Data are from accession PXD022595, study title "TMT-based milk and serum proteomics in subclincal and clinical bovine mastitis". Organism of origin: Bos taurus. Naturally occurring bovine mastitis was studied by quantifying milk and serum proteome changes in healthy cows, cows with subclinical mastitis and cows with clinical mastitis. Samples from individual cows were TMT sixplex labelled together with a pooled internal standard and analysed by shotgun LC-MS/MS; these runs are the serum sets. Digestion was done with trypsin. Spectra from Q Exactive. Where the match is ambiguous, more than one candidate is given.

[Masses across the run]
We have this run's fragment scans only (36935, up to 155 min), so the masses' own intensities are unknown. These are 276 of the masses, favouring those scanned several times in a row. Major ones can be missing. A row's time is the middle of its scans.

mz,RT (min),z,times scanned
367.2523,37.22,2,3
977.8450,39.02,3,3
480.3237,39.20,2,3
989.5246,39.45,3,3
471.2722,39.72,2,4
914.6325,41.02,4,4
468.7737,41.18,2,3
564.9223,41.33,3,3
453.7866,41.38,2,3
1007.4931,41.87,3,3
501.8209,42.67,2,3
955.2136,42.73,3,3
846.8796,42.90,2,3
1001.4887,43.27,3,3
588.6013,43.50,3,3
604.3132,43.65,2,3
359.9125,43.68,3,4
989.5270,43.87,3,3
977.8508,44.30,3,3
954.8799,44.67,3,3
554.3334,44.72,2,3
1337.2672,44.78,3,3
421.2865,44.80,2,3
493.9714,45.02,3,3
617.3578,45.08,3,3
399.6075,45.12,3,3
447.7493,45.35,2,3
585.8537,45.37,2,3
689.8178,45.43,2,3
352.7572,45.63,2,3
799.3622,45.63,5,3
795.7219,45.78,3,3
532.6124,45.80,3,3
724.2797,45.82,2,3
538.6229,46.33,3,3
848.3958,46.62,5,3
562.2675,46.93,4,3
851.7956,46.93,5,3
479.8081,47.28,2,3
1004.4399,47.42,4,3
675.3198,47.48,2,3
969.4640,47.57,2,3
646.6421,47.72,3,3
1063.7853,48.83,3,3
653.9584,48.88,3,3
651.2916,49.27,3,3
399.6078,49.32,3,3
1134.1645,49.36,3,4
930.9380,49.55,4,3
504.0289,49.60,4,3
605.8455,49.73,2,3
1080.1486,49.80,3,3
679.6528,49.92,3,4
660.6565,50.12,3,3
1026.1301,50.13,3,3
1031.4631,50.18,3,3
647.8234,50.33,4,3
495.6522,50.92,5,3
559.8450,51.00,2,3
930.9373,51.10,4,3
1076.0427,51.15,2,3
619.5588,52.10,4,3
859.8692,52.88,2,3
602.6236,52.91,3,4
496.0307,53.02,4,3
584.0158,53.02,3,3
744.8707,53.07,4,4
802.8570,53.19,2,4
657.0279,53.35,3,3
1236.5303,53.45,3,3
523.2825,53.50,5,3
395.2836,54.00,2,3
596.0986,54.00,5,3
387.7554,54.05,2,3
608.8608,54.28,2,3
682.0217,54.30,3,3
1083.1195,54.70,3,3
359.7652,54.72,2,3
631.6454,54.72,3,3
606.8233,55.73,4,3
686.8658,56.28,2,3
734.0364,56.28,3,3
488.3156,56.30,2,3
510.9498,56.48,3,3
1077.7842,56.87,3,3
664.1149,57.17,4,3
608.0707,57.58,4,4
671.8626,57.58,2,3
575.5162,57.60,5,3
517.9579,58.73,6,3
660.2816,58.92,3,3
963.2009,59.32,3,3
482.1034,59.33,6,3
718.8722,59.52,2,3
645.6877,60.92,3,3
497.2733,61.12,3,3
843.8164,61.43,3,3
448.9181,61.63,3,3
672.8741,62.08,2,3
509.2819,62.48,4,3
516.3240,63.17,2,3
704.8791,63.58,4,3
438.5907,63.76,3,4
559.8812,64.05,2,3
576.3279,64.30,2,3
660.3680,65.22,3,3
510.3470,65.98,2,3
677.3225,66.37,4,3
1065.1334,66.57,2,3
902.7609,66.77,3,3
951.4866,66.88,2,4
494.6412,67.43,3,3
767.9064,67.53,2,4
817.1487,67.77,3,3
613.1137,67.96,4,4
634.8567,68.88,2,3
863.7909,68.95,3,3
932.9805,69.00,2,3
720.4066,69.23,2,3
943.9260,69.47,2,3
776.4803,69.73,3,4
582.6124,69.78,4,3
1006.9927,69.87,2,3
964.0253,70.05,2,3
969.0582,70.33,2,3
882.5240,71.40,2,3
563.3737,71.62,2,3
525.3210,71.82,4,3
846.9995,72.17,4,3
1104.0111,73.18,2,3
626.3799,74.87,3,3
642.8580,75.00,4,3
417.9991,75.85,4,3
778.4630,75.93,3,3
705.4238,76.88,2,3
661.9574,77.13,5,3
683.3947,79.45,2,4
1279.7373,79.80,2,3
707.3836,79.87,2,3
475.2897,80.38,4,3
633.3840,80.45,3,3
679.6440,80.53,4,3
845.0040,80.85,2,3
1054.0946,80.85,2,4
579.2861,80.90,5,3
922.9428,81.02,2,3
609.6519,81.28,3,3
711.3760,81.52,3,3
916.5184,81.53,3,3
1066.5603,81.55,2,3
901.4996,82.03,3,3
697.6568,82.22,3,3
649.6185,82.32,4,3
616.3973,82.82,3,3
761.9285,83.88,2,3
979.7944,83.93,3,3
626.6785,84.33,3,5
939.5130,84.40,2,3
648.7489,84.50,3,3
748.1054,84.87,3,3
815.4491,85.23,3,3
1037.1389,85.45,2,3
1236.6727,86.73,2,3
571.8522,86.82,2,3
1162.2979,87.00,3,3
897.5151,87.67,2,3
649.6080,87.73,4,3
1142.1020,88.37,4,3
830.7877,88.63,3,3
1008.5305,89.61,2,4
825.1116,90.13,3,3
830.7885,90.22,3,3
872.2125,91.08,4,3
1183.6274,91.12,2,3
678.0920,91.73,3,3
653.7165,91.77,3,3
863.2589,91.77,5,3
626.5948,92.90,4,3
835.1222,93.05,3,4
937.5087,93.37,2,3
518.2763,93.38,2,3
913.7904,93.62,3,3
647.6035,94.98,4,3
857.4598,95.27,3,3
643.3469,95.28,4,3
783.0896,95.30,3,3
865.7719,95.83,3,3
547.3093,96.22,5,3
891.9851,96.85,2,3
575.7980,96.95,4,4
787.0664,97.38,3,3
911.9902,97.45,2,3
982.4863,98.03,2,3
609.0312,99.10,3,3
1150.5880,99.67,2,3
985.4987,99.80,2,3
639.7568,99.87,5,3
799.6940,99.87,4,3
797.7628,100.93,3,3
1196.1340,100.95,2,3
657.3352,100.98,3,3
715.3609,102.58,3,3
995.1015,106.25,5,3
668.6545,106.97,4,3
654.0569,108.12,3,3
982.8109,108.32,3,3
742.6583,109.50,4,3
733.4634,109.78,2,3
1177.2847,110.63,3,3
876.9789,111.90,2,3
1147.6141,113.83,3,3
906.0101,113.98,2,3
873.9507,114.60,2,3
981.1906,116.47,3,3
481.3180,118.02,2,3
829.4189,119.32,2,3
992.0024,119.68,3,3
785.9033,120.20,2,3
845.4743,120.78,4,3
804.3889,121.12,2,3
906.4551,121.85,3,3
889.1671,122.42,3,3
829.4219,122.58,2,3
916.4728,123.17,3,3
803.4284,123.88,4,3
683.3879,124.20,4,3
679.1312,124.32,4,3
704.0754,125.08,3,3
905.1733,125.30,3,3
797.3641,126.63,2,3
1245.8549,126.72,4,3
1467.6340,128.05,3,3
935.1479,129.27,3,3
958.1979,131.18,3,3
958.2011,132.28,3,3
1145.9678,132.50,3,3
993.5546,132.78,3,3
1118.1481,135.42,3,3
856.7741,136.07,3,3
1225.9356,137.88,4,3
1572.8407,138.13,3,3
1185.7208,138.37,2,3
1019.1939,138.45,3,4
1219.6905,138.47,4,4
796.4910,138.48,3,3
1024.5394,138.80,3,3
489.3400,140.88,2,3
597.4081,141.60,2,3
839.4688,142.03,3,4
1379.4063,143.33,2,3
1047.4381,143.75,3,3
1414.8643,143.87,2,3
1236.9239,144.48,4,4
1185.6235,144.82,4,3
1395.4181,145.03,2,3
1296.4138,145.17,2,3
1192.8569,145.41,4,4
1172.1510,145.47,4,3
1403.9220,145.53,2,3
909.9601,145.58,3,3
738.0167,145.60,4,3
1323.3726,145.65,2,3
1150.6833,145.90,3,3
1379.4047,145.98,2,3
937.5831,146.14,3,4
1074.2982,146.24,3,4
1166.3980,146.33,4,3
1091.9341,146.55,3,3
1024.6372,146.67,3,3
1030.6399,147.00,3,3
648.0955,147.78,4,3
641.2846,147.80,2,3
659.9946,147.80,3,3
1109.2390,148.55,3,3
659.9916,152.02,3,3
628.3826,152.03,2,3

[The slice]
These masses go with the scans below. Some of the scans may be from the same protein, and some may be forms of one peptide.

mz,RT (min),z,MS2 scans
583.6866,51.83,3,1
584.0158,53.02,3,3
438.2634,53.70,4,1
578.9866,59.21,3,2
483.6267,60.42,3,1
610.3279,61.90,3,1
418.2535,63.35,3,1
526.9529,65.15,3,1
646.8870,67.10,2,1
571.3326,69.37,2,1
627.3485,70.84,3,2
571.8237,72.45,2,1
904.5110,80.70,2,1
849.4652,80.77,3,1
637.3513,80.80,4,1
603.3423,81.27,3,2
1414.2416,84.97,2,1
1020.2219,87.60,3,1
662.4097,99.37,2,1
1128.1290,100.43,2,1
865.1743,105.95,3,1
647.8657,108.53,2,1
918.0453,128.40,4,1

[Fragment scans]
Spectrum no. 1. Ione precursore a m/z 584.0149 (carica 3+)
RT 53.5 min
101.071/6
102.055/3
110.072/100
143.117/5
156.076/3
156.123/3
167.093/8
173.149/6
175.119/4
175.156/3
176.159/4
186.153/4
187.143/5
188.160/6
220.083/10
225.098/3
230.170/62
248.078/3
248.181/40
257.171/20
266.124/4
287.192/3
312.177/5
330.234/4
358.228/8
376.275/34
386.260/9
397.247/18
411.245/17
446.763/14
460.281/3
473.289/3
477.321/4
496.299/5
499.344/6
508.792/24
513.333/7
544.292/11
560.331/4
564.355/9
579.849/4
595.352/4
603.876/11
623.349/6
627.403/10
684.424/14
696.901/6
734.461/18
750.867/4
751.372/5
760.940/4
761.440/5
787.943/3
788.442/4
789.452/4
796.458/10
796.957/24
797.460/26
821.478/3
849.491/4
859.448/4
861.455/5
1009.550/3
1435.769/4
Annotation:
ion	m/z
y(1)	376.275
y(2)	477.321
y(3)	564.355
y(5)	734.461
y(6)	849.491
y(7)++	603.876
y(9)++	696.901
b(1)	358.228
b(3)	544.292
b(5)++	508.792
a(1)	330.234
immonium Q	101.071
whole tag	230.170
Top candidate: (tmt)-QADK(tmt)N(deam)GISTK(tmt) - confident

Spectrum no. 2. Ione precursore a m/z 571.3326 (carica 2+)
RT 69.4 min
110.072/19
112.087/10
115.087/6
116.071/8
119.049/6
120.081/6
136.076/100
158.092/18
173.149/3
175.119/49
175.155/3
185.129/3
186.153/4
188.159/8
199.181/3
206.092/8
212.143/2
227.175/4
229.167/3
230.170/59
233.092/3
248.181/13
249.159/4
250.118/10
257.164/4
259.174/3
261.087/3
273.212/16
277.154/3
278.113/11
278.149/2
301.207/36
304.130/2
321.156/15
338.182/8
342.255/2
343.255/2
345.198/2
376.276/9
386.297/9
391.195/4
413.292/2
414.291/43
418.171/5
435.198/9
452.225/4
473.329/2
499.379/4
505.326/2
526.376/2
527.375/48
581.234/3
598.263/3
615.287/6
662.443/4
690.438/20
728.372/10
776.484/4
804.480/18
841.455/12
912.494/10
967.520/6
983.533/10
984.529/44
Annotation:
ion	m/z
y(1)	175.119
y(2)	338.182
y(3)	452.225
y(4)	615.287
y(5)	728.372
y(6)	841.455
b(1)	301.207
b(2)	414.291
b(3)	527.375
b(4)	690.438
b(5)	804.480
y(1)-NH3	158.092
y(2)-NH3	321.156
y(3)-NH3	435.198
y(4)-NH3	598.263
a(1)	273.212
a(2)	386.297
a(3)	499.379
a(4)	662.443
a(5)	776.484
IL-CO internal	199.181
IL internal	227.175
LY-CO internal	249.159
YN-CO internal	250.118
LY internal	277.154
YN internal	278.113
LYN internal	391.195
immonium R-NH3	112.087
immonium Y	136.076
whole tag	230.170
Top candidate: (tmt)-AILYNYR - confident

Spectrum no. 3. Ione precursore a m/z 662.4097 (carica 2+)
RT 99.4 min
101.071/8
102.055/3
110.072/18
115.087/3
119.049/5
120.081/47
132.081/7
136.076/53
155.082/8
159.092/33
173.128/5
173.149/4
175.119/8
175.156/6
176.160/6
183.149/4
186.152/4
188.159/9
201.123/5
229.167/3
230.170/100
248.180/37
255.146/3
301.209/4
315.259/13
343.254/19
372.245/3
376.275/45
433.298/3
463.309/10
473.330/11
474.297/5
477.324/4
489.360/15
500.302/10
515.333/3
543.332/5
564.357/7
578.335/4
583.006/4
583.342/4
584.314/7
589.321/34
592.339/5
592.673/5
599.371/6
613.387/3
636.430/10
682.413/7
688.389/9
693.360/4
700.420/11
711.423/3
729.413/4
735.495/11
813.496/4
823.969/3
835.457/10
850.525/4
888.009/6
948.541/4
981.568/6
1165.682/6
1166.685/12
Annotation:
ion	m/z
y(1)	376.275
y(2)	489.360
y(3)	636.430
y(4)	735.495
y(5)	850.525
y(6)	981.568
b(1)	343.254
b(2)	474.297
b(3)	589.321
b(4)	688.389
b(5)	835.457
b(6)	948.541
a(1)	315.259
immonium F	120.081
whole tag	230.170
Top candidate: (tmt)-LMN(deam)VFLK(tmt) - confident

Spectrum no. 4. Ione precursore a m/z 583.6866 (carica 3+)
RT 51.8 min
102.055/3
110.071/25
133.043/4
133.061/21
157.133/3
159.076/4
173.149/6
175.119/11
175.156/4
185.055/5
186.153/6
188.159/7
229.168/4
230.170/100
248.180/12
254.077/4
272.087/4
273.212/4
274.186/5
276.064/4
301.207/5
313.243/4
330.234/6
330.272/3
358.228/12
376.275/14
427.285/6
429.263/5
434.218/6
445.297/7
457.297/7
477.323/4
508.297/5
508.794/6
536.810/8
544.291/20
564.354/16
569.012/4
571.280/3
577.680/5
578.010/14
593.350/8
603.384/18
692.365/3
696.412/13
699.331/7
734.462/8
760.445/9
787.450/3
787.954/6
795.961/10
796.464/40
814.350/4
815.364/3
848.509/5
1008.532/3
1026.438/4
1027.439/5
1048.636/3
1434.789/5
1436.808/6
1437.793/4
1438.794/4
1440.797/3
Compared with scan 1, this peptide measures about 0.98 Da lighter. The peaks in common include that scan's b(1), b(3), y(1), y(2), y(3) and y(5). Moved by the same mass, divided by the ion's charge: that scan's b(5)++ to 508.297, y(6) to 848.509, y(7)++ to 603.384, y(9)++ to 696.412.
Annotation:
ion	m/z
y(1)	376.275
y(2)	477.323
y(3)	564.354
y(5)	734.462
y(6)	848.509
y(7)++	603.384
y(9)++	696.412
b(1)	358.228
b(2)	429.263
b(3)	544.291
b(5)++	508.297
b(6)++	536.810
b(7)++	593.350
a(1)	330.234
parent-H2O+++	577.680
parent-NH3+++	578.010
whole tag	230.170
b(5)++ iso1	508.794
Top candidate: (tmt)-QADK(tmt)NGISTK(tmt) - confident

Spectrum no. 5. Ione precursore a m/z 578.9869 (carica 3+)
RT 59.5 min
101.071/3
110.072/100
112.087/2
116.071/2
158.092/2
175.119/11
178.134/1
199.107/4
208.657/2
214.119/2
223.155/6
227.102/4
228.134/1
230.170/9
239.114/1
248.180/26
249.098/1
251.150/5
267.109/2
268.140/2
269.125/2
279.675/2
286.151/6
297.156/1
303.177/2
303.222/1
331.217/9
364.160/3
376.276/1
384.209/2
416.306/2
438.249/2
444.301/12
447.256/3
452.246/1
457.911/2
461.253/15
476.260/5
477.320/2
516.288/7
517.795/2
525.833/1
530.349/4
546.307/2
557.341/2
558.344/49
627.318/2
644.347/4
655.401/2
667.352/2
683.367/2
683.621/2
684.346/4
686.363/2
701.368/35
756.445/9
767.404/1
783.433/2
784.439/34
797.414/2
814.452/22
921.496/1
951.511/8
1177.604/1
Annotation:
ion	m/z
y(1)	175.119
y(2)	303.177
y(5)	516.288
y(6)	644.347
y(7)	701.368
y(8)	814.452
y(9)	951.511
y(9)++	476.260
y(11)	1177.604
b(1)	331.217
b(2)	444.301
b(3)	558.344
b(4)	655.401
b(5)	784.439
b(6)	921.496
b(6)++	461.253
b(7)++	517.795
b(8)++	546.307
b(11)++	667.352
y(1)-NH3	158.092
y(2)-NH3	286.151
y(6)-NH3	627.318
y(7)-NH3	684.346
b(6)-H2O++	452.246
a(1)	303.222
a(2)	416.306
a(3)	530.349
a(5)	756.445
PE-CO internal	199.107
GGV internal	214.119
HL-CO internal	223.155
PE internal	227.102
LN internal	228.134
EH-CO internal	239.114
EH-H2O internal	249.098
HL internal	251.150
EH internal	267.109
PEH internal	364.160
immonium Q	101.071
immonium H	110.072
immonium R-NH3	112.087
whole tag	230.170
Top candidate: (tmt)-TLNPEHLGQGGVQR - confident

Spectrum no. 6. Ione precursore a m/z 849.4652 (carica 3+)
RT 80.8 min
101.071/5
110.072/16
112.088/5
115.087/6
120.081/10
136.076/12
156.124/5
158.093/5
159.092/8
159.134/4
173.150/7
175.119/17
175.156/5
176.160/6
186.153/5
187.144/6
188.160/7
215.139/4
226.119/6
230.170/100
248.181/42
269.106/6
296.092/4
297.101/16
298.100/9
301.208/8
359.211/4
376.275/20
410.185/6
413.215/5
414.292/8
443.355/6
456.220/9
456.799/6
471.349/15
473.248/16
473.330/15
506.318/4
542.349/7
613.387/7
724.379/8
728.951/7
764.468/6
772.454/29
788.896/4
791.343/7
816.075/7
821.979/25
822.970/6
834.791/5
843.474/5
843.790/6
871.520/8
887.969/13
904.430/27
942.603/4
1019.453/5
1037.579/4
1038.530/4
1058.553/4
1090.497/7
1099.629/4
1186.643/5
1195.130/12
Annotation:
ion	m/z
y(1)	175.119
y(5)	473.248
y(8)	791.343
y(9)	904.430
y(10)	1019.453
y(11)	1090.497
y(12)++	724.379
y(13)++	788.896
y(15)++	887.969
y(17)++	1038.530
b(2)	471.349
b(4)	772.454
b(5)	871.520
b(7)	1099.629
b(8)++	728.951
b(9)++	764.468
b(10)++	821.979
b(14)++	1037.579
b(18)++	1186.643
y(1)-NH3	158.093
y(5)-NH3	456.220
a(2)	443.355
parent-H2O+++	843.474
parent-NH3+++	843.790
immonium R-NH3	112.088
immonium W	159.092
whole tag	230.170
Top candidate: K(tmt)IWDVVEK(tmt)ADIGC(cam)TPGSGR - likely; alternatively (tmt)-KIWDVVEK(tmt)ADIGC(cam)TPGSGR - unlikely

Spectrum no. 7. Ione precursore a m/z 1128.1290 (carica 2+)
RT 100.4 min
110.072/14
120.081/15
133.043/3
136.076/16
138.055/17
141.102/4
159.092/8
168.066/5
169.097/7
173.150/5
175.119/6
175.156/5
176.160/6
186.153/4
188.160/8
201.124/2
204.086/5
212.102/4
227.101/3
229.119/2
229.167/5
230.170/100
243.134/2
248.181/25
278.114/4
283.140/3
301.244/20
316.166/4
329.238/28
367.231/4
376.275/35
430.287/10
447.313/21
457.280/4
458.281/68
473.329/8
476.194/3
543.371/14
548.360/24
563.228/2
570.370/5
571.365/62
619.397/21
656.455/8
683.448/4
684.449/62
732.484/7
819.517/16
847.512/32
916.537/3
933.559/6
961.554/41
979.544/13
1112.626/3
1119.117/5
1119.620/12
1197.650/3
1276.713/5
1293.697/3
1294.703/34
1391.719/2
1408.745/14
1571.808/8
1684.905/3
Annotation:
ion	m/z
y(1)	376.275
y(2)	447.313
y(3)	548.360
y(4)	619.397
y(5)	732.484
y(6)	819.517
y(7)	979.544
y(9)	1197.650
y(10)	1294.703
y(11)	1408.745
y(12)	1571.808
y(13)	1684.905
b(1)	329.238
b(2)	458.281
b(3)	571.365
b(4)	684.449
b(5)	847.512
b(6)	961.554
b(9)	1276.713
y(11)-NH3	1391.719
b(8)-NH3	1112.626
a(1)	301.244
a(2)	430.287
a(3)	543.371
a(4)	656.455
a(6)	933.559
parent-H2O++	1119.117
parent-NH3++	1119.620
PA-CO internal	141.102
PA internal	169.097
SL internal	201.124
NP internal	212.102
EL internal	243.134
YN internal	278.114
NPA internal	283.140
PAF internal	316.166
PAFC(cam) internal	476.194
PAFC(cam)S internal	563.228
immonium F	120.081
immonium C(cam)	133.043
immonium Y	136.076
whole tag	230.170
Top candidate: (tmt)-VELLYNPAFC(cam)SLATAK(tmt) - confident

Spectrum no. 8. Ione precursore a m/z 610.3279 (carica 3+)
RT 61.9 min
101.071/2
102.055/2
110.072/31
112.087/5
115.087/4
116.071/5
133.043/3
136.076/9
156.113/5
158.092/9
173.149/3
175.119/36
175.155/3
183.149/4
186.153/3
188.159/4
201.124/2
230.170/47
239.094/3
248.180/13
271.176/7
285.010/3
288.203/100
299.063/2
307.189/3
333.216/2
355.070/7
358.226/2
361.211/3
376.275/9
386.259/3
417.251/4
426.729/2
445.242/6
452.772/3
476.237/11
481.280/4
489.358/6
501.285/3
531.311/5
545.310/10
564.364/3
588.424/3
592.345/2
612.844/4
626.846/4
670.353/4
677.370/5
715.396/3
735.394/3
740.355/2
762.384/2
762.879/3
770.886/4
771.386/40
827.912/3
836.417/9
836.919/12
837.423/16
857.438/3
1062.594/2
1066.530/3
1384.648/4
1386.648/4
Annotation:
ion	m/z
y(1)	175.119
y(2)	288.203
y(6)	740.355
y(10)++	677.370
b(1)	361.211
b(2)	476.237
b(3)++	417.251
b(4)++	452.772
b(5)++	481.280
b(6)++	545.310
b(7)++	626.846
b(8)++	670.353
b(10)++	771.386
y(1)-NH3	158.092
y(2)-NH3	271.176
b(10)-H2O++	762.384
b(10)-NH3++	762.879
a(1)	333.216
immonium Q	101.071
immonium R-NH3	112.087
immonium Y	136.076
whole tag	230.170
Top candidate: (tmt)-MDK(tmt)AGQYSSDLR - confident

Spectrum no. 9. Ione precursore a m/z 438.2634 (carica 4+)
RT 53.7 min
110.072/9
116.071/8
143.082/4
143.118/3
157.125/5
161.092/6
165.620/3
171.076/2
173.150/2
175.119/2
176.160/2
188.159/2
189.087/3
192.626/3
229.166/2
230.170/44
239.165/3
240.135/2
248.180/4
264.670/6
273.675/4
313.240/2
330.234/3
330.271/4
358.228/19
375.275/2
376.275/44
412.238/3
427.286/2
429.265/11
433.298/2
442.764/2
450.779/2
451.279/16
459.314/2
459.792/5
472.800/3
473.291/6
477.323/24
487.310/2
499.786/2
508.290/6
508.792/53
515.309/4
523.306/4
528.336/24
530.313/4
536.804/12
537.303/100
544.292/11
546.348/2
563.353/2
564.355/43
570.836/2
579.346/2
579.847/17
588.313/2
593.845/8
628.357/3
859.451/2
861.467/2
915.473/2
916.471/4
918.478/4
The same neutral mass as scan 1, in a different charge state and at about the same time. Shared peaks include scan 1's b(1), b(3), b(5)++, y(1), y(2) and y(3).
Annotation:
ion	m/z
y(1)	376.275
y(2)	477.323
y(2)++	239.165
y(3)	564.355
b(1)	358.228
b(2)	429.265
b(3)	544.292
b(4)++	451.279
b(5)++	508.792
b(6)++	537.303
b(7)++	593.845
y(2)-H2O	459.314
y(3)-H2O	546.348
y(3)-H2O++	273.675
b(2)-NH3	412.238
b(4)-NH3++	442.764
b(5)-H2O++	499.786
b(8)-H2O++	628.357
a(1)	330.234
ST-CO internal	161.092
ST-H2O internal	171.076
ST internal	189.087
DK(tmt) internal	473.291
K(tmt)N(deam)G internal	530.313
whole tag	230.170
Top candidate: (tmt)-QADK(tmt)N(deam)GISTK(tmt) - confident

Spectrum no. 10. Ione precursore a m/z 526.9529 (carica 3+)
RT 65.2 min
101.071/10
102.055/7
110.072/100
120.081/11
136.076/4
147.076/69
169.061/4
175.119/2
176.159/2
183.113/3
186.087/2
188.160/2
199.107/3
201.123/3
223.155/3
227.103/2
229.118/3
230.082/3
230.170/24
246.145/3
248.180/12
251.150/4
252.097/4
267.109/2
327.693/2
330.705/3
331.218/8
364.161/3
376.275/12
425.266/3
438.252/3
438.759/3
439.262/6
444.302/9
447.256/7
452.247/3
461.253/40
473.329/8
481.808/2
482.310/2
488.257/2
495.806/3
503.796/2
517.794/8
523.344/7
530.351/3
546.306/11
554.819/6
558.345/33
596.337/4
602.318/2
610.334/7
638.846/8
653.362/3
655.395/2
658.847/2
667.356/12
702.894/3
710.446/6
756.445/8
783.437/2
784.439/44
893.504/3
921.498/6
Compared with scan 5, the neutral mass is about 156.10 Da lighter. Shared peaks include that scan's b(3), b(4), b(5), b(6), b(6)++, b(7)++, b(8)++ and b(11)++. Shifted by that mass: scan 5's y(2) to 147.076 (y(1) here).
Annotation:
ion	m/z
y(1)	147.076
y(2)	246.145
b(1)	331.218
b(2)	444.302
b(3)	558.345
b(4)	655.395
b(5)	784.439
b(6)	921.498
b(6)++	461.253
b(7)++	517.794
b(8)++	546.306
b(9)++	610.334
b(10)++	638.846
b(11)++	667.356
y(2)-NH3	229.118
b(6)-H2O++	452.247
b(11)-NH3++	658.847
a(3)	530.351
a(5)	756.445
a(6)	893.504
GQ internal	186.087
PE-CO internal	199.107
HL-CO internal	223.155
PE internal	227.103
HL internal	251.150
EH internal	267.109
PEH internal	364.161
immonium Q	101.071
immonium E	102.055
immonium H	110.072
whole tag	230.170
Top candidate: (tmt)-TLNPEHLGQGGVQ - confident

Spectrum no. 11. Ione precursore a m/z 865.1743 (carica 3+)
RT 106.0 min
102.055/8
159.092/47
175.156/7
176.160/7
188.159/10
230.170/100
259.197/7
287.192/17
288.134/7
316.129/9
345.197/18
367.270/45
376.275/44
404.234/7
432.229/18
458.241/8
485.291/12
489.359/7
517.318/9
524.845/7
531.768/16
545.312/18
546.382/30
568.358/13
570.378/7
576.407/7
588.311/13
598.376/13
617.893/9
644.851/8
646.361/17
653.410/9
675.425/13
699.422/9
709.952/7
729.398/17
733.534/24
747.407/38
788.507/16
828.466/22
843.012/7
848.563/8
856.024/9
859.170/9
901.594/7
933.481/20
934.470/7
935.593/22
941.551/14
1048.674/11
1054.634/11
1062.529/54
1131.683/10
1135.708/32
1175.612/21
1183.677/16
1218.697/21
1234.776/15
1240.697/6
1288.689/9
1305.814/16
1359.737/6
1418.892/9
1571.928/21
Annotation:
ion	m/z
y(1)	376.275
y(2)	733.534
y(2)++	367.270
y(3)	848.563
y(4)	935.593
y(5)	1048.674
y(5)++	524.845
y(6)	1135.708
y(6)++	568.358
y(7)	1234.776
y(7)++	617.893
y(8)	1305.814
y(8)++	653.410
y(9)	1418.892
y(9)++	709.952
b(1)	345.197
b(2)	432.229
b(3)	545.312
b(4)	646.361
b(5)	747.407
b(6)	933.481
b(7)	1062.529
b(8)	1175.612
b(9)	1288.689
b(10)	1359.737
b(5)-H2O	729.398
a(2)	404.234
a(3)	517.318
parent-H2O+++	859.170
TW internal	288.134
WE internal	316.129
immonium E	102.055
immonium W	159.092
whole tag	230.170
Top candidate: (tmt)-DSITTWEILAVSLSDK(tmt)K(tmt) - confident
Likely interfering peptide: (tmt)-GPTLTEILEGLK(tmt)/2 at m/z 865.03, with b(3) 485.291, y(2) 489.359, y(3) 546.382, b(4) 598.376, y(4) 675.425, b(5) 699.422, y(5) 788.507, b(6) 828.466, y(6) 901.594, b(7) 941.551, b(8) 1054.634, y(8) 1131.683, b(9) 1183.677, b(10) 1240.697

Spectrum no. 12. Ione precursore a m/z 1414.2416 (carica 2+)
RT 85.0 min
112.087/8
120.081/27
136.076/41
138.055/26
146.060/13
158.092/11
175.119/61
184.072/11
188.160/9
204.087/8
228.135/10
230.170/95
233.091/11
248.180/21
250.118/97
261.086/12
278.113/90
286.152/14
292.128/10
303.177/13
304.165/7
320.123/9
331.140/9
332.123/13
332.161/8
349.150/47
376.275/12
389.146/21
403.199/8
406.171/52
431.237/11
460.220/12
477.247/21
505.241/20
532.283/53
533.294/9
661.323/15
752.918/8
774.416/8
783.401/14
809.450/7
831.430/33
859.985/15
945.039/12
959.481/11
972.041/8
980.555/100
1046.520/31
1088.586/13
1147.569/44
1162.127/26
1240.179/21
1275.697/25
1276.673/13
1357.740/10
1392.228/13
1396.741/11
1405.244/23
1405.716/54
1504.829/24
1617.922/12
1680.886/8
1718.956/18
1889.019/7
Annotation:
ion	m/z
y(1)	175.119
y(2)	303.177
y(3)	431.237
y(4)	532.283
y(5)	661.323
y(6)	774.416
y(7)	831.430
y(8)	959.481
y(9)	1046.520
y(10)	1147.569
y(11)	1504.829
y(12)	1617.922
y(13)	1718.956
y(13)++	859.985
y(15)++	945.039
y(16)++	980.555
y(18)++	1088.586
y(19)++	1162.127
y(21)++	1240.179
y(22)++	1275.697
b(2)	278.113
b(3)	349.150
b(4)	406.171
b(5)	505.241
y(1)-NH3	158.092
y(2)-NH3	286.152
y(16)-NH3++	972.041
b(2)-NH3	261.086
b(3)-H2O	331.140
b(3)-NH3	332.123
b(4)-NH3	389.146
a(2)	250.118
a(5)	477.247
parent-H2O++	1405.244
parent-NH3++	1405.716
AGV internal	228.135
YAG internal	292.128
GVF internal	304.165
immonium R-NH3	112.087
immonium F	120.081
immonium Y	136.076
whole tag	230.170
Top candidate: NYAGVFTDAGLTLK(tmt)TSQGLETQQR - confident

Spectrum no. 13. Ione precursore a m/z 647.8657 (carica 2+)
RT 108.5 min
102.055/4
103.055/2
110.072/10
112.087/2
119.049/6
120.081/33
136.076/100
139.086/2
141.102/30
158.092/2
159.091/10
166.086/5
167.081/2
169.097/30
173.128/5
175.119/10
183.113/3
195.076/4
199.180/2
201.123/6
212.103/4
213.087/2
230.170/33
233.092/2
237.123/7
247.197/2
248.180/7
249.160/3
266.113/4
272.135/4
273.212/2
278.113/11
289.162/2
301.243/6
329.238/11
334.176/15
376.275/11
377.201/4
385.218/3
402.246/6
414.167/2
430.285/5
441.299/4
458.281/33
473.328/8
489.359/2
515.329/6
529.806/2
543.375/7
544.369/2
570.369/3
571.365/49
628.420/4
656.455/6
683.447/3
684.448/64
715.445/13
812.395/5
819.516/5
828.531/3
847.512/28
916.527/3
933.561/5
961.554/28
Against scan 7, the neutral mass is about 960.53 Da lighter. The peaks in common include that scan's b(1), b(2), b(3), b(4), b(5) and b(6). Moved by the same mass: scan 7's y(9) to 237.123 (y(2) here), y(10) to 334.176 (y(3) here).
Annotation:
ion	m/z
y(1)	166.086
y(2)	237.123
y(3)	334.176
b(1)	329.238
b(2)	458.281
b(3)	571.365
b(4)	684.448
b(5)	847.512
b(6)	961.554
a(1)	301.243
a(2)	430.285
a(4)	656.455
a(5)	819.516
a(6)	933.561
PA-CO internal	141.102
PA internal	169.097
NP internal	212.103
YN internal	278.113
immonium E	102.055
immonium F	120.081
immonium Y	136.076
whole tag	230.170
Top candidate: (tmt)-VELLYNPAF - confident

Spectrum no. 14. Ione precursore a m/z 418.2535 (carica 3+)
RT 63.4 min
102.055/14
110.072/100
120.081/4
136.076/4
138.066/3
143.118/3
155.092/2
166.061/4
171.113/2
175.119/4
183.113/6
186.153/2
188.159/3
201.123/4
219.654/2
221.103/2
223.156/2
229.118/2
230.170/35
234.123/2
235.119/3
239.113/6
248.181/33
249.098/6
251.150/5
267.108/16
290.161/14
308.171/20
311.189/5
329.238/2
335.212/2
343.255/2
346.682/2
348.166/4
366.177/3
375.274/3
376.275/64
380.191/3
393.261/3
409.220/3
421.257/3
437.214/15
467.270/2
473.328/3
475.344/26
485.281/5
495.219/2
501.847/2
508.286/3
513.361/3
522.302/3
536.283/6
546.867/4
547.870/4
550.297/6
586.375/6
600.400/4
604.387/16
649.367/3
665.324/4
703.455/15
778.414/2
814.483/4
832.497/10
Annotation:
ion	m/z
y(1)	376.275
y(2)	475.344
y(3)	604.387
y(4)	703.455
y(5)	832.497
y(6)++	485.281
b(2)	171.113
b(4)	421.257
b(5)	550.297
b(6)	649.367
b(7)	778.414
y(3)-H2O	586.375
y(5)-H2O	814.483
a(2)	143.118
a(4)	393.261
a(5)	522.302
EV-CO internal	201.123
LH-CO internal	223.156
EV internal	229.118
HE-CO internal	239.113
HE-H2O internal	249.098
LH internal	251.150
HE internal	267.108
GLH internal	308.171
HEV-H2O internal	348.166
HEV internal	366.177
LHE internal	380.191
GLHE internal	437.214
HEVE internal	495.219
immonium E	102.055
immonium H	110.072
whole tag	230.170
Top candidate: IGLHEVEVK(tmt) - confident

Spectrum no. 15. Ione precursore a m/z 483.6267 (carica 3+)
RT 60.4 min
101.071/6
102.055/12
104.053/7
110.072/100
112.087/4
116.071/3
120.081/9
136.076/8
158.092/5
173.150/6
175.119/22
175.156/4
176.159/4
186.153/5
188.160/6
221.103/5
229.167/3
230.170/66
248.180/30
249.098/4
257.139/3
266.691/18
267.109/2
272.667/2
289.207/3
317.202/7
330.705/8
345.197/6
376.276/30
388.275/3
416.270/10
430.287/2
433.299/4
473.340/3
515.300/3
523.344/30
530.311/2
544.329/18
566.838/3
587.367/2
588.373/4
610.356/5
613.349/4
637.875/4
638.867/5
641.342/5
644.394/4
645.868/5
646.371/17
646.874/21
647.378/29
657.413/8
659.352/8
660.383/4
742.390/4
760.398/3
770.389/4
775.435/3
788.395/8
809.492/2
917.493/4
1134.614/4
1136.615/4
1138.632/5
Annotation:
ion	m/z
y(1)	175.119
y(2)++	266.691
y(7)++	566.838
b(1)	317.202
b(2)	416.270
b(3)	544.329
b(4)	657.413
b(6)	917.493
b(7)++	637.875
y(1)-NH3	158.092
y(3)-NH3	644.394
y(4)-NH3	775.435
a(1)	289.207
a(2)	388.275
immonium Q	101.071
immonium E	102.055
immonium M	104.053
immonium R-NH3	112.087
whole tag	230.170
Top candidate: (tmt)-SVQLMEK(tmt)R - confident

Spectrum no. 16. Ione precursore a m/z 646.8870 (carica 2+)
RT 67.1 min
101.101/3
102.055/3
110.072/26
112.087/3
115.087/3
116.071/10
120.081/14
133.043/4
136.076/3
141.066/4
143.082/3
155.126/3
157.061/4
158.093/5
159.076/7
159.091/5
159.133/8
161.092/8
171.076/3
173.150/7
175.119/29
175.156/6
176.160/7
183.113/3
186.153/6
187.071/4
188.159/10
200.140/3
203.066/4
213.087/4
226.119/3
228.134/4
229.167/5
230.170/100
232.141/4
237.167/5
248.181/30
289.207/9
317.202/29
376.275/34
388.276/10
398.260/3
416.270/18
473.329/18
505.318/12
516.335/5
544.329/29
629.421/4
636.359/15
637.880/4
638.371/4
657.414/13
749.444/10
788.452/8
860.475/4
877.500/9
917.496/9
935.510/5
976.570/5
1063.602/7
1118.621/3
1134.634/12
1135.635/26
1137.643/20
Relative to scan 15, the neutral mass is about 156.10 Da lighter. The peaks in common include scan 15's b(1), b(2), b(3), b(4) and b(6).
Annotation:
ion	m/z
y(1)	376.275
y(2)	505.318
y(3)	636.359
y(4)	749.444
y(5)	877.500
y(6)	976.570
b(1)	317.202
b(2)	416.270
b(3)	544.329
b(4)	657.414
b(5)	788.452
b(6)	917.496
y(5)-NH3	860.475
b(2)-H2O	398.260
a(1)	289.207
a(2)	388.276
a(3)	516.335
a(4)	629.421
parent-H2O++	637.880
parent-NH3++	638.371
immonium E	102.055
whole tag	230.170
Top candidate: (tmt)-SVQLMEK(tmt) - confident

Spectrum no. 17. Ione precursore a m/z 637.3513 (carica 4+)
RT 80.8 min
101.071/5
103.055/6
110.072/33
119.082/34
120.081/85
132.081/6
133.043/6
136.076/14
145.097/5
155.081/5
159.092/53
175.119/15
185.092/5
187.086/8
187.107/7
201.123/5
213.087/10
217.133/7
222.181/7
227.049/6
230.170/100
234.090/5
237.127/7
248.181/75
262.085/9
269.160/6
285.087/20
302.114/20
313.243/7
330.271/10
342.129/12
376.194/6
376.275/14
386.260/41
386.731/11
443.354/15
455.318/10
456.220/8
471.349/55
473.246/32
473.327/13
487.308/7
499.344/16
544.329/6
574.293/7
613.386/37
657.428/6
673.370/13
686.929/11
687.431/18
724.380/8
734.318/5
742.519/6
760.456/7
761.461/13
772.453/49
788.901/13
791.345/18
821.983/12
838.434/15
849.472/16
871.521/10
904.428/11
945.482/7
Annotation:
ion	m/z
y(1)	175.119
y(4)	376.194
y(5)	473.246
y(5)++	237.127
y(6)	574.293
y(7)	734.318
y(8)	791.345
y(9)	904.428
y(12)++	724.380
y(13)++	788.901
y(14)++	838.434
y(16)++	945.482
b(2)	471.349
b(3)	657.428
b(4)	772.453
b(4)++	386.731
b(5)	871.521
b(10)++	821.983
y(5)-NH3	456.220
a(1)	330.271
a(2)	443.354
K(tmt)AD internal	544.329
EK(tmt)AD internal	673.370
immonium C(cam)	133.043
immonium W	159.092
whole tag	230.170
Top candidate: K(tmt)IWDVVEK(tmt)ADIGC(cam)TPGSGR - confident

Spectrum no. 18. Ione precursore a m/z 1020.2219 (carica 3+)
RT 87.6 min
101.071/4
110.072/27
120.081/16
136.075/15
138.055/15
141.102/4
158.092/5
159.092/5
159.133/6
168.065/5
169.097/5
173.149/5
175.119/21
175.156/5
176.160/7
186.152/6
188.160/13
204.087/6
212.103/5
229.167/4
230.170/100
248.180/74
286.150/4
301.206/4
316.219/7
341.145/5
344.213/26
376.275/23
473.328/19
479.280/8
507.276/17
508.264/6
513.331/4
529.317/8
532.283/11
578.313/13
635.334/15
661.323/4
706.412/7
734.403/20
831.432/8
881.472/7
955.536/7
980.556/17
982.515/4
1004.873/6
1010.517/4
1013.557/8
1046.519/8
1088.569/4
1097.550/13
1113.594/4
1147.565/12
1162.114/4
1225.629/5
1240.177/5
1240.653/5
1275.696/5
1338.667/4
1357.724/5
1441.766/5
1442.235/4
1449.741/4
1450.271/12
Annotation:
ion	m/z
y(1)	175.119
y(4)	532.283
y(5)	661.323
y(7)	831.432
y(9)	1046.519
y(10)	1147.565
y(16)++	980.556
y(19)++	1162.114
y(21)++	1240.177
y(22)++	1275.696
b(1)	344.213
b(2)	507.276
b(3)	578.313
b(4)	635.334
b(5)	734.403
b(6)	881.472
b(7)	982.515
b(8)	1097.550
b(11)	1338.667
b(14)++	955.536
b(17)++	1113.594
b(23)++	1441.766
y(1)-NH3	158.092
y(2)-NH3	286.150
a(1)	316.219
a(2)	479.280
a(5)	706.412
parent-H2O+++	1013.557
immonium Q	101.071
immonium F	120.081
immonium Y	136.075
whole tag	230.170
Top candidate: (tmt)-NYAGVFTDAGLTLK(tmt)TSQGLETQQR via the M+2 peak - confident

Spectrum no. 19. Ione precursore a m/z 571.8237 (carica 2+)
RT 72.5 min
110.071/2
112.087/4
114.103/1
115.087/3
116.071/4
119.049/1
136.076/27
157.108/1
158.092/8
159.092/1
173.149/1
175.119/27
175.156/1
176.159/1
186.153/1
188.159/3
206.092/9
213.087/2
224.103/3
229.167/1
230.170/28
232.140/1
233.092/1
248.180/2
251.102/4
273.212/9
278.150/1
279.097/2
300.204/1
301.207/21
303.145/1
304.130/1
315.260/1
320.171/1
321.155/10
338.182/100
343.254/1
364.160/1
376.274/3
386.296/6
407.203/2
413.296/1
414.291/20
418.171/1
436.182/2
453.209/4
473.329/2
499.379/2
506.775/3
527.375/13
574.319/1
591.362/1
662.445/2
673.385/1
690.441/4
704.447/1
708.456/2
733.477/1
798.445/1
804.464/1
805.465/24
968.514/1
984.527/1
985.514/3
Against scan 2, this peptide measures about 0.98 Da heavier. The peaks in common include scan 2's b(1), b(2), b(3), b(4), y(1) and y(2). Moved by the same mass: that scan's b(5) to 805.465, y(3) to 453.209.
Annotation:
ion	m/z
y(1)	175.119
y(2)	338.182
y(3)	453.209
b(1)	301.207
b(2)	414.291
b(3)	527.375
b(4)	690.441
b(5)	805.465
y(1)-H2O	157.108
y(1)-NH3	158.092
y(2)-H2O	320.171
y(2)-NH3	321.155
y(3)-NH3	436.182
a(1)	273.212
a(2)	386.296
a(3)	499.379
a(4)	662.445
YN(deam)-CO internal	251.102
YN(deam) internal	279.097
immonium R-NH3	112.087
immonium Y	136.076
whole tag	230.170
Top candidate: (tmt)-AILYN(deam)YR - confident

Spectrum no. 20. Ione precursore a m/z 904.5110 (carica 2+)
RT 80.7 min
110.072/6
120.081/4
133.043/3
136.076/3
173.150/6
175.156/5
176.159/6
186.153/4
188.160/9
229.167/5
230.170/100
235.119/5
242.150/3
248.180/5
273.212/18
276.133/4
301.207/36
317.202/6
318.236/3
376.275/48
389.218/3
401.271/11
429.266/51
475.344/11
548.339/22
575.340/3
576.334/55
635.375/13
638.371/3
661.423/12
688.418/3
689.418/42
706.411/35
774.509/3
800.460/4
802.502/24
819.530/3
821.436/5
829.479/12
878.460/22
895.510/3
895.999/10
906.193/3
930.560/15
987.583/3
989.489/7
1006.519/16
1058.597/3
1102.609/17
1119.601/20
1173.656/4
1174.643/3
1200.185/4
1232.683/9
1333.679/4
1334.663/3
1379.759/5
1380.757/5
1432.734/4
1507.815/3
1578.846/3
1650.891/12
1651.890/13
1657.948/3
Annotation:
ion	m/z
y(1)	376.275
y(2)	475.344
y(3)	635.375
y(4)	706.411
y(5)	821.436
y(6)	878.460
y(7)	1006.519
y(8)	1119.601
y(9)	1232.683
y(10)	1379.759
y(11)	1507.815
b(1)	301.207
b(2)	429.266
b(3)	576.334
b(4)	689.418
b(5)	802.502
b(6)	930.560
b(7)	987.583
b(8)	1102.609
b(9)	1173.656
b(10)	1333.679
b(11)	1432.734
y(7)-NH3	989.489
a(1)	273.212
a(2)	401.271
a(3)	548.339
a(4)	661.423
a(5)	774.509
parent-H2O++	895.510
parent-NH3++	895.999
LQ internal	242.150
QF internal	276.133
QFI internal	389.218
immonium F	120.081
immonium C(cam)	133.043
whole tag	230.170
y(10) iso1	1380.757
Top candidate: (tmt)-AQFILQGDAC(cam)VK(tmt) - confident

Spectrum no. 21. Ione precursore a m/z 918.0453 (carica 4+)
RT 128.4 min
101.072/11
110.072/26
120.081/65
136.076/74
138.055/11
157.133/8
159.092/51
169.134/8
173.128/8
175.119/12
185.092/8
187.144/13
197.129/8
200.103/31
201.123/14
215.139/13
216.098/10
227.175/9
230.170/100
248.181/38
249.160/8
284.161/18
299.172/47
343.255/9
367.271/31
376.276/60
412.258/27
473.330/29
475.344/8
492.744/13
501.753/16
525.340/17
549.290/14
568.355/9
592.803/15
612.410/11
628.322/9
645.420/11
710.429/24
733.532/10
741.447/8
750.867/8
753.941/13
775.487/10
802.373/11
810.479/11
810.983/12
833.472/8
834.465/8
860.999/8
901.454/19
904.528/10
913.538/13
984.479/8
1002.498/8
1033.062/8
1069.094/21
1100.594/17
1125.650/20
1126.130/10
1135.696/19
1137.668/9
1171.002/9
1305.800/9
Annotation:
ion	m/z
y(1)	376.276
y(2)	733.532
y(2)++	367.271
y(6)	1135.696
y(6)++	568.355
y(7)+++	412.258
y(8)	1305.800
b(1)	343.255
b(5)	834.465
b(8)++	710.429
b(9)++	753.941
b(10)++	810.479
b(11)++	860.999
b(14)++	1069.094
b(15)++	1125.650
parent-NH3++++	913.538
immonium F	120.081
immonium W	159.092
whole tag	230.170
b(10)++ iso1	810.983
Top candidate: (tmt)-LMNVFLK(tmt)DSITTWEILAVSLSDK(tmt)K(tmt) via the M+1 peak - confident

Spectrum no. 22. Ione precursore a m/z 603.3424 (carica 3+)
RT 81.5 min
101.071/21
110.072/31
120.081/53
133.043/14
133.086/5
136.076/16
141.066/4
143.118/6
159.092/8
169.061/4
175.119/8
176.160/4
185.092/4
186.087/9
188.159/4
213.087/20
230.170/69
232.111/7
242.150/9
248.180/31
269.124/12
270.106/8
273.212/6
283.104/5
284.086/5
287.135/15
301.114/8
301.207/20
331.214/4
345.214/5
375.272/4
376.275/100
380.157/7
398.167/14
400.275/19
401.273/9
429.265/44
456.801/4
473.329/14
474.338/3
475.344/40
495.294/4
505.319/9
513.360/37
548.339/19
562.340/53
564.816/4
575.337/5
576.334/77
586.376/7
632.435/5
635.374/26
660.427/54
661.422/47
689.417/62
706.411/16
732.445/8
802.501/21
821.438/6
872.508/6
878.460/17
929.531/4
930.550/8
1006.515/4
Same neutral mass as scan 20, at another charge. Recurring here: scan 20's b(5), y(1), y(2), y(3), y(4), y(5), y(6) and y(7).
Annotation:
ion	m/z
y(1)	376.275
y(2)	475.344
y(3)	635.374
y(4)	706.411
y(5)	821.438
y(6)	878.460
y(7)	1006.515
b(1)	301.207
b(2)	429.265
b(3)	576.334
b(4)	689.417
b(5)	802.501
a(1)	273.212
a(2)	401.273
a(3)	548.339
a(4)	661.422
QG internal	186.087
LQ internal	242.150
QGD internal	301.114
immonium Q	101.071
immonium F	120.081
immonium C(cam)	133.043
whole tag	230.170
Top candidate: (tmt)-AQFILQGDAC(cam)VK(tmt) - confident

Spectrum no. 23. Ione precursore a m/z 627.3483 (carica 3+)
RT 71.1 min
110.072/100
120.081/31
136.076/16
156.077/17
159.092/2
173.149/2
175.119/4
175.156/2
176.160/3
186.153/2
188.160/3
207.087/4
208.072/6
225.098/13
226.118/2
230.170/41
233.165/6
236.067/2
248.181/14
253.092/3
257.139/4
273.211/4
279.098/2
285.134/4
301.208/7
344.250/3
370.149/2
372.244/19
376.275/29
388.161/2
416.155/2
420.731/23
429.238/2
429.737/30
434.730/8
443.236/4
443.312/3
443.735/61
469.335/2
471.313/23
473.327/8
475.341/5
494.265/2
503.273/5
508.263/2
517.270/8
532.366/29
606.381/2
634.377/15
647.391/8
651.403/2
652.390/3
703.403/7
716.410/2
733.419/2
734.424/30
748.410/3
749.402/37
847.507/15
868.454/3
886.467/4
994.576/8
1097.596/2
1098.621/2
Annotation:
ion	m/z
y(1)	376.275
y(2)	475.341
y(3)	532.366
y(4)	647.391
y(5)	734.424
y(6)	847.507
y(7)	994.576
b(1)	301.208
b(2)	372.244
b(3)	471.313
b(4)	634.377
b(5)	749.402
b(6)	886.467
b(6)++	443.735
b(7)++	517.270
y(5)-H2O	716.410
b(6)-H2O	868.454
b(6)-H2O++	434.730
b(7)-H2O++	508.263
a(1)	273.211
a(2)	344.250
a(4)	606.381
N(deam)H-CO internal	225.098
N(deam)H internal	253.092
HF-CO internal	257.139
YN(deam) internal	279.098
HF internal	285.134
YN(deam)H internal	416.155
immonium H	110.072
immonium F	120.081
immonium Y	136.076
whole tag	230.170
Top candidate: (tmt)-AAVYN(deam)HFISDGVK(tmt) - confident

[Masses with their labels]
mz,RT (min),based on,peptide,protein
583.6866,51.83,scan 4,(tmt)-QADK(tmt)NGISTK(tmt),C3
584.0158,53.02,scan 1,(tmt)-QADK(tmt)N(deam)GISTK(tmt),C3
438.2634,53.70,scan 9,(tmt)-QADK(tmt)N(deam)GISTK(tmt),C3
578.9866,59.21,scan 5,(tmt)-TLNPEHLGQGGVQR,C3
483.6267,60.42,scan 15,(tmt)-SVQLMEK(tmt)R,C3
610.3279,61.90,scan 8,(tmt)-MDK(tmt)AGQYSSDLR,C3
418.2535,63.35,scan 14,IGLHEVEVK(tmt),C3
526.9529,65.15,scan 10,(tmt)-TLNPEHLGQGGVQ,C3
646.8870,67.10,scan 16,(tmt)-SVQLMEK(tmt),C3
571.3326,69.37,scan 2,(tmt)-AILYNYR,C3
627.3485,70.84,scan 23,(tmt)-AAVYN(deam)HFISDGVK(tmt),C3
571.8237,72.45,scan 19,(tmt)-AILYN(deam)YR,C3
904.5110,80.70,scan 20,(tmt)-AQFILQGDAC(cam)VK(tmt),C3
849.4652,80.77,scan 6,K(tmt)IWDVVEK(tmt)ADIGC(cam)TPGSGR (site uncertain),C3
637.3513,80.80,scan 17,K(tmt)IWDVVEK(tmt)ADIGC(cam)TPGSGR,C3
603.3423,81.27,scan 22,(tmt)-AQFILQGDAC(cam)VK(tmt),C3
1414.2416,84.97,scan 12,NYAGVFTDAGLTLK(tmt)TSQGLETQQR,C3
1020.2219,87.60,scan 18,(tmt)-NYAGVFTDAGLTLK(tmt)TSQGLETQQR via the M+2 peak,C3
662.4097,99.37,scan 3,(tmt)-LMN(deam)VFLK(tmt),C3
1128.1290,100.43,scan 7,(tmt)-VELLYNPAFC(cam)SLATAK(tmt),C3
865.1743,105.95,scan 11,(tmt)-DSITTWEILAVSLSDK(tmt)K(tmt),C3
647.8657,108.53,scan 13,(tmt)-VELLYNPAF,C3
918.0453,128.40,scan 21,(tmt)-LMNVFLK(tmt)DSITTWEILAVSLSDK(tmt)K(tmt) via the M+1 peak,C3

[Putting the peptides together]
- Scans 1, 2, 3, 4, 5, 6, 7, 8, 9, 10, 11, 12, 13, 14, 15, 16, 17, 18, 19, 20, 21, 22 and 23: 17 peptides of Complement C3 (C3, Q2UVX4). These scans cover residues 613-655, 670-689, 709-720, 779-812, 848-854, 863-878, 904-925 and 945-958 of its 1661 residues.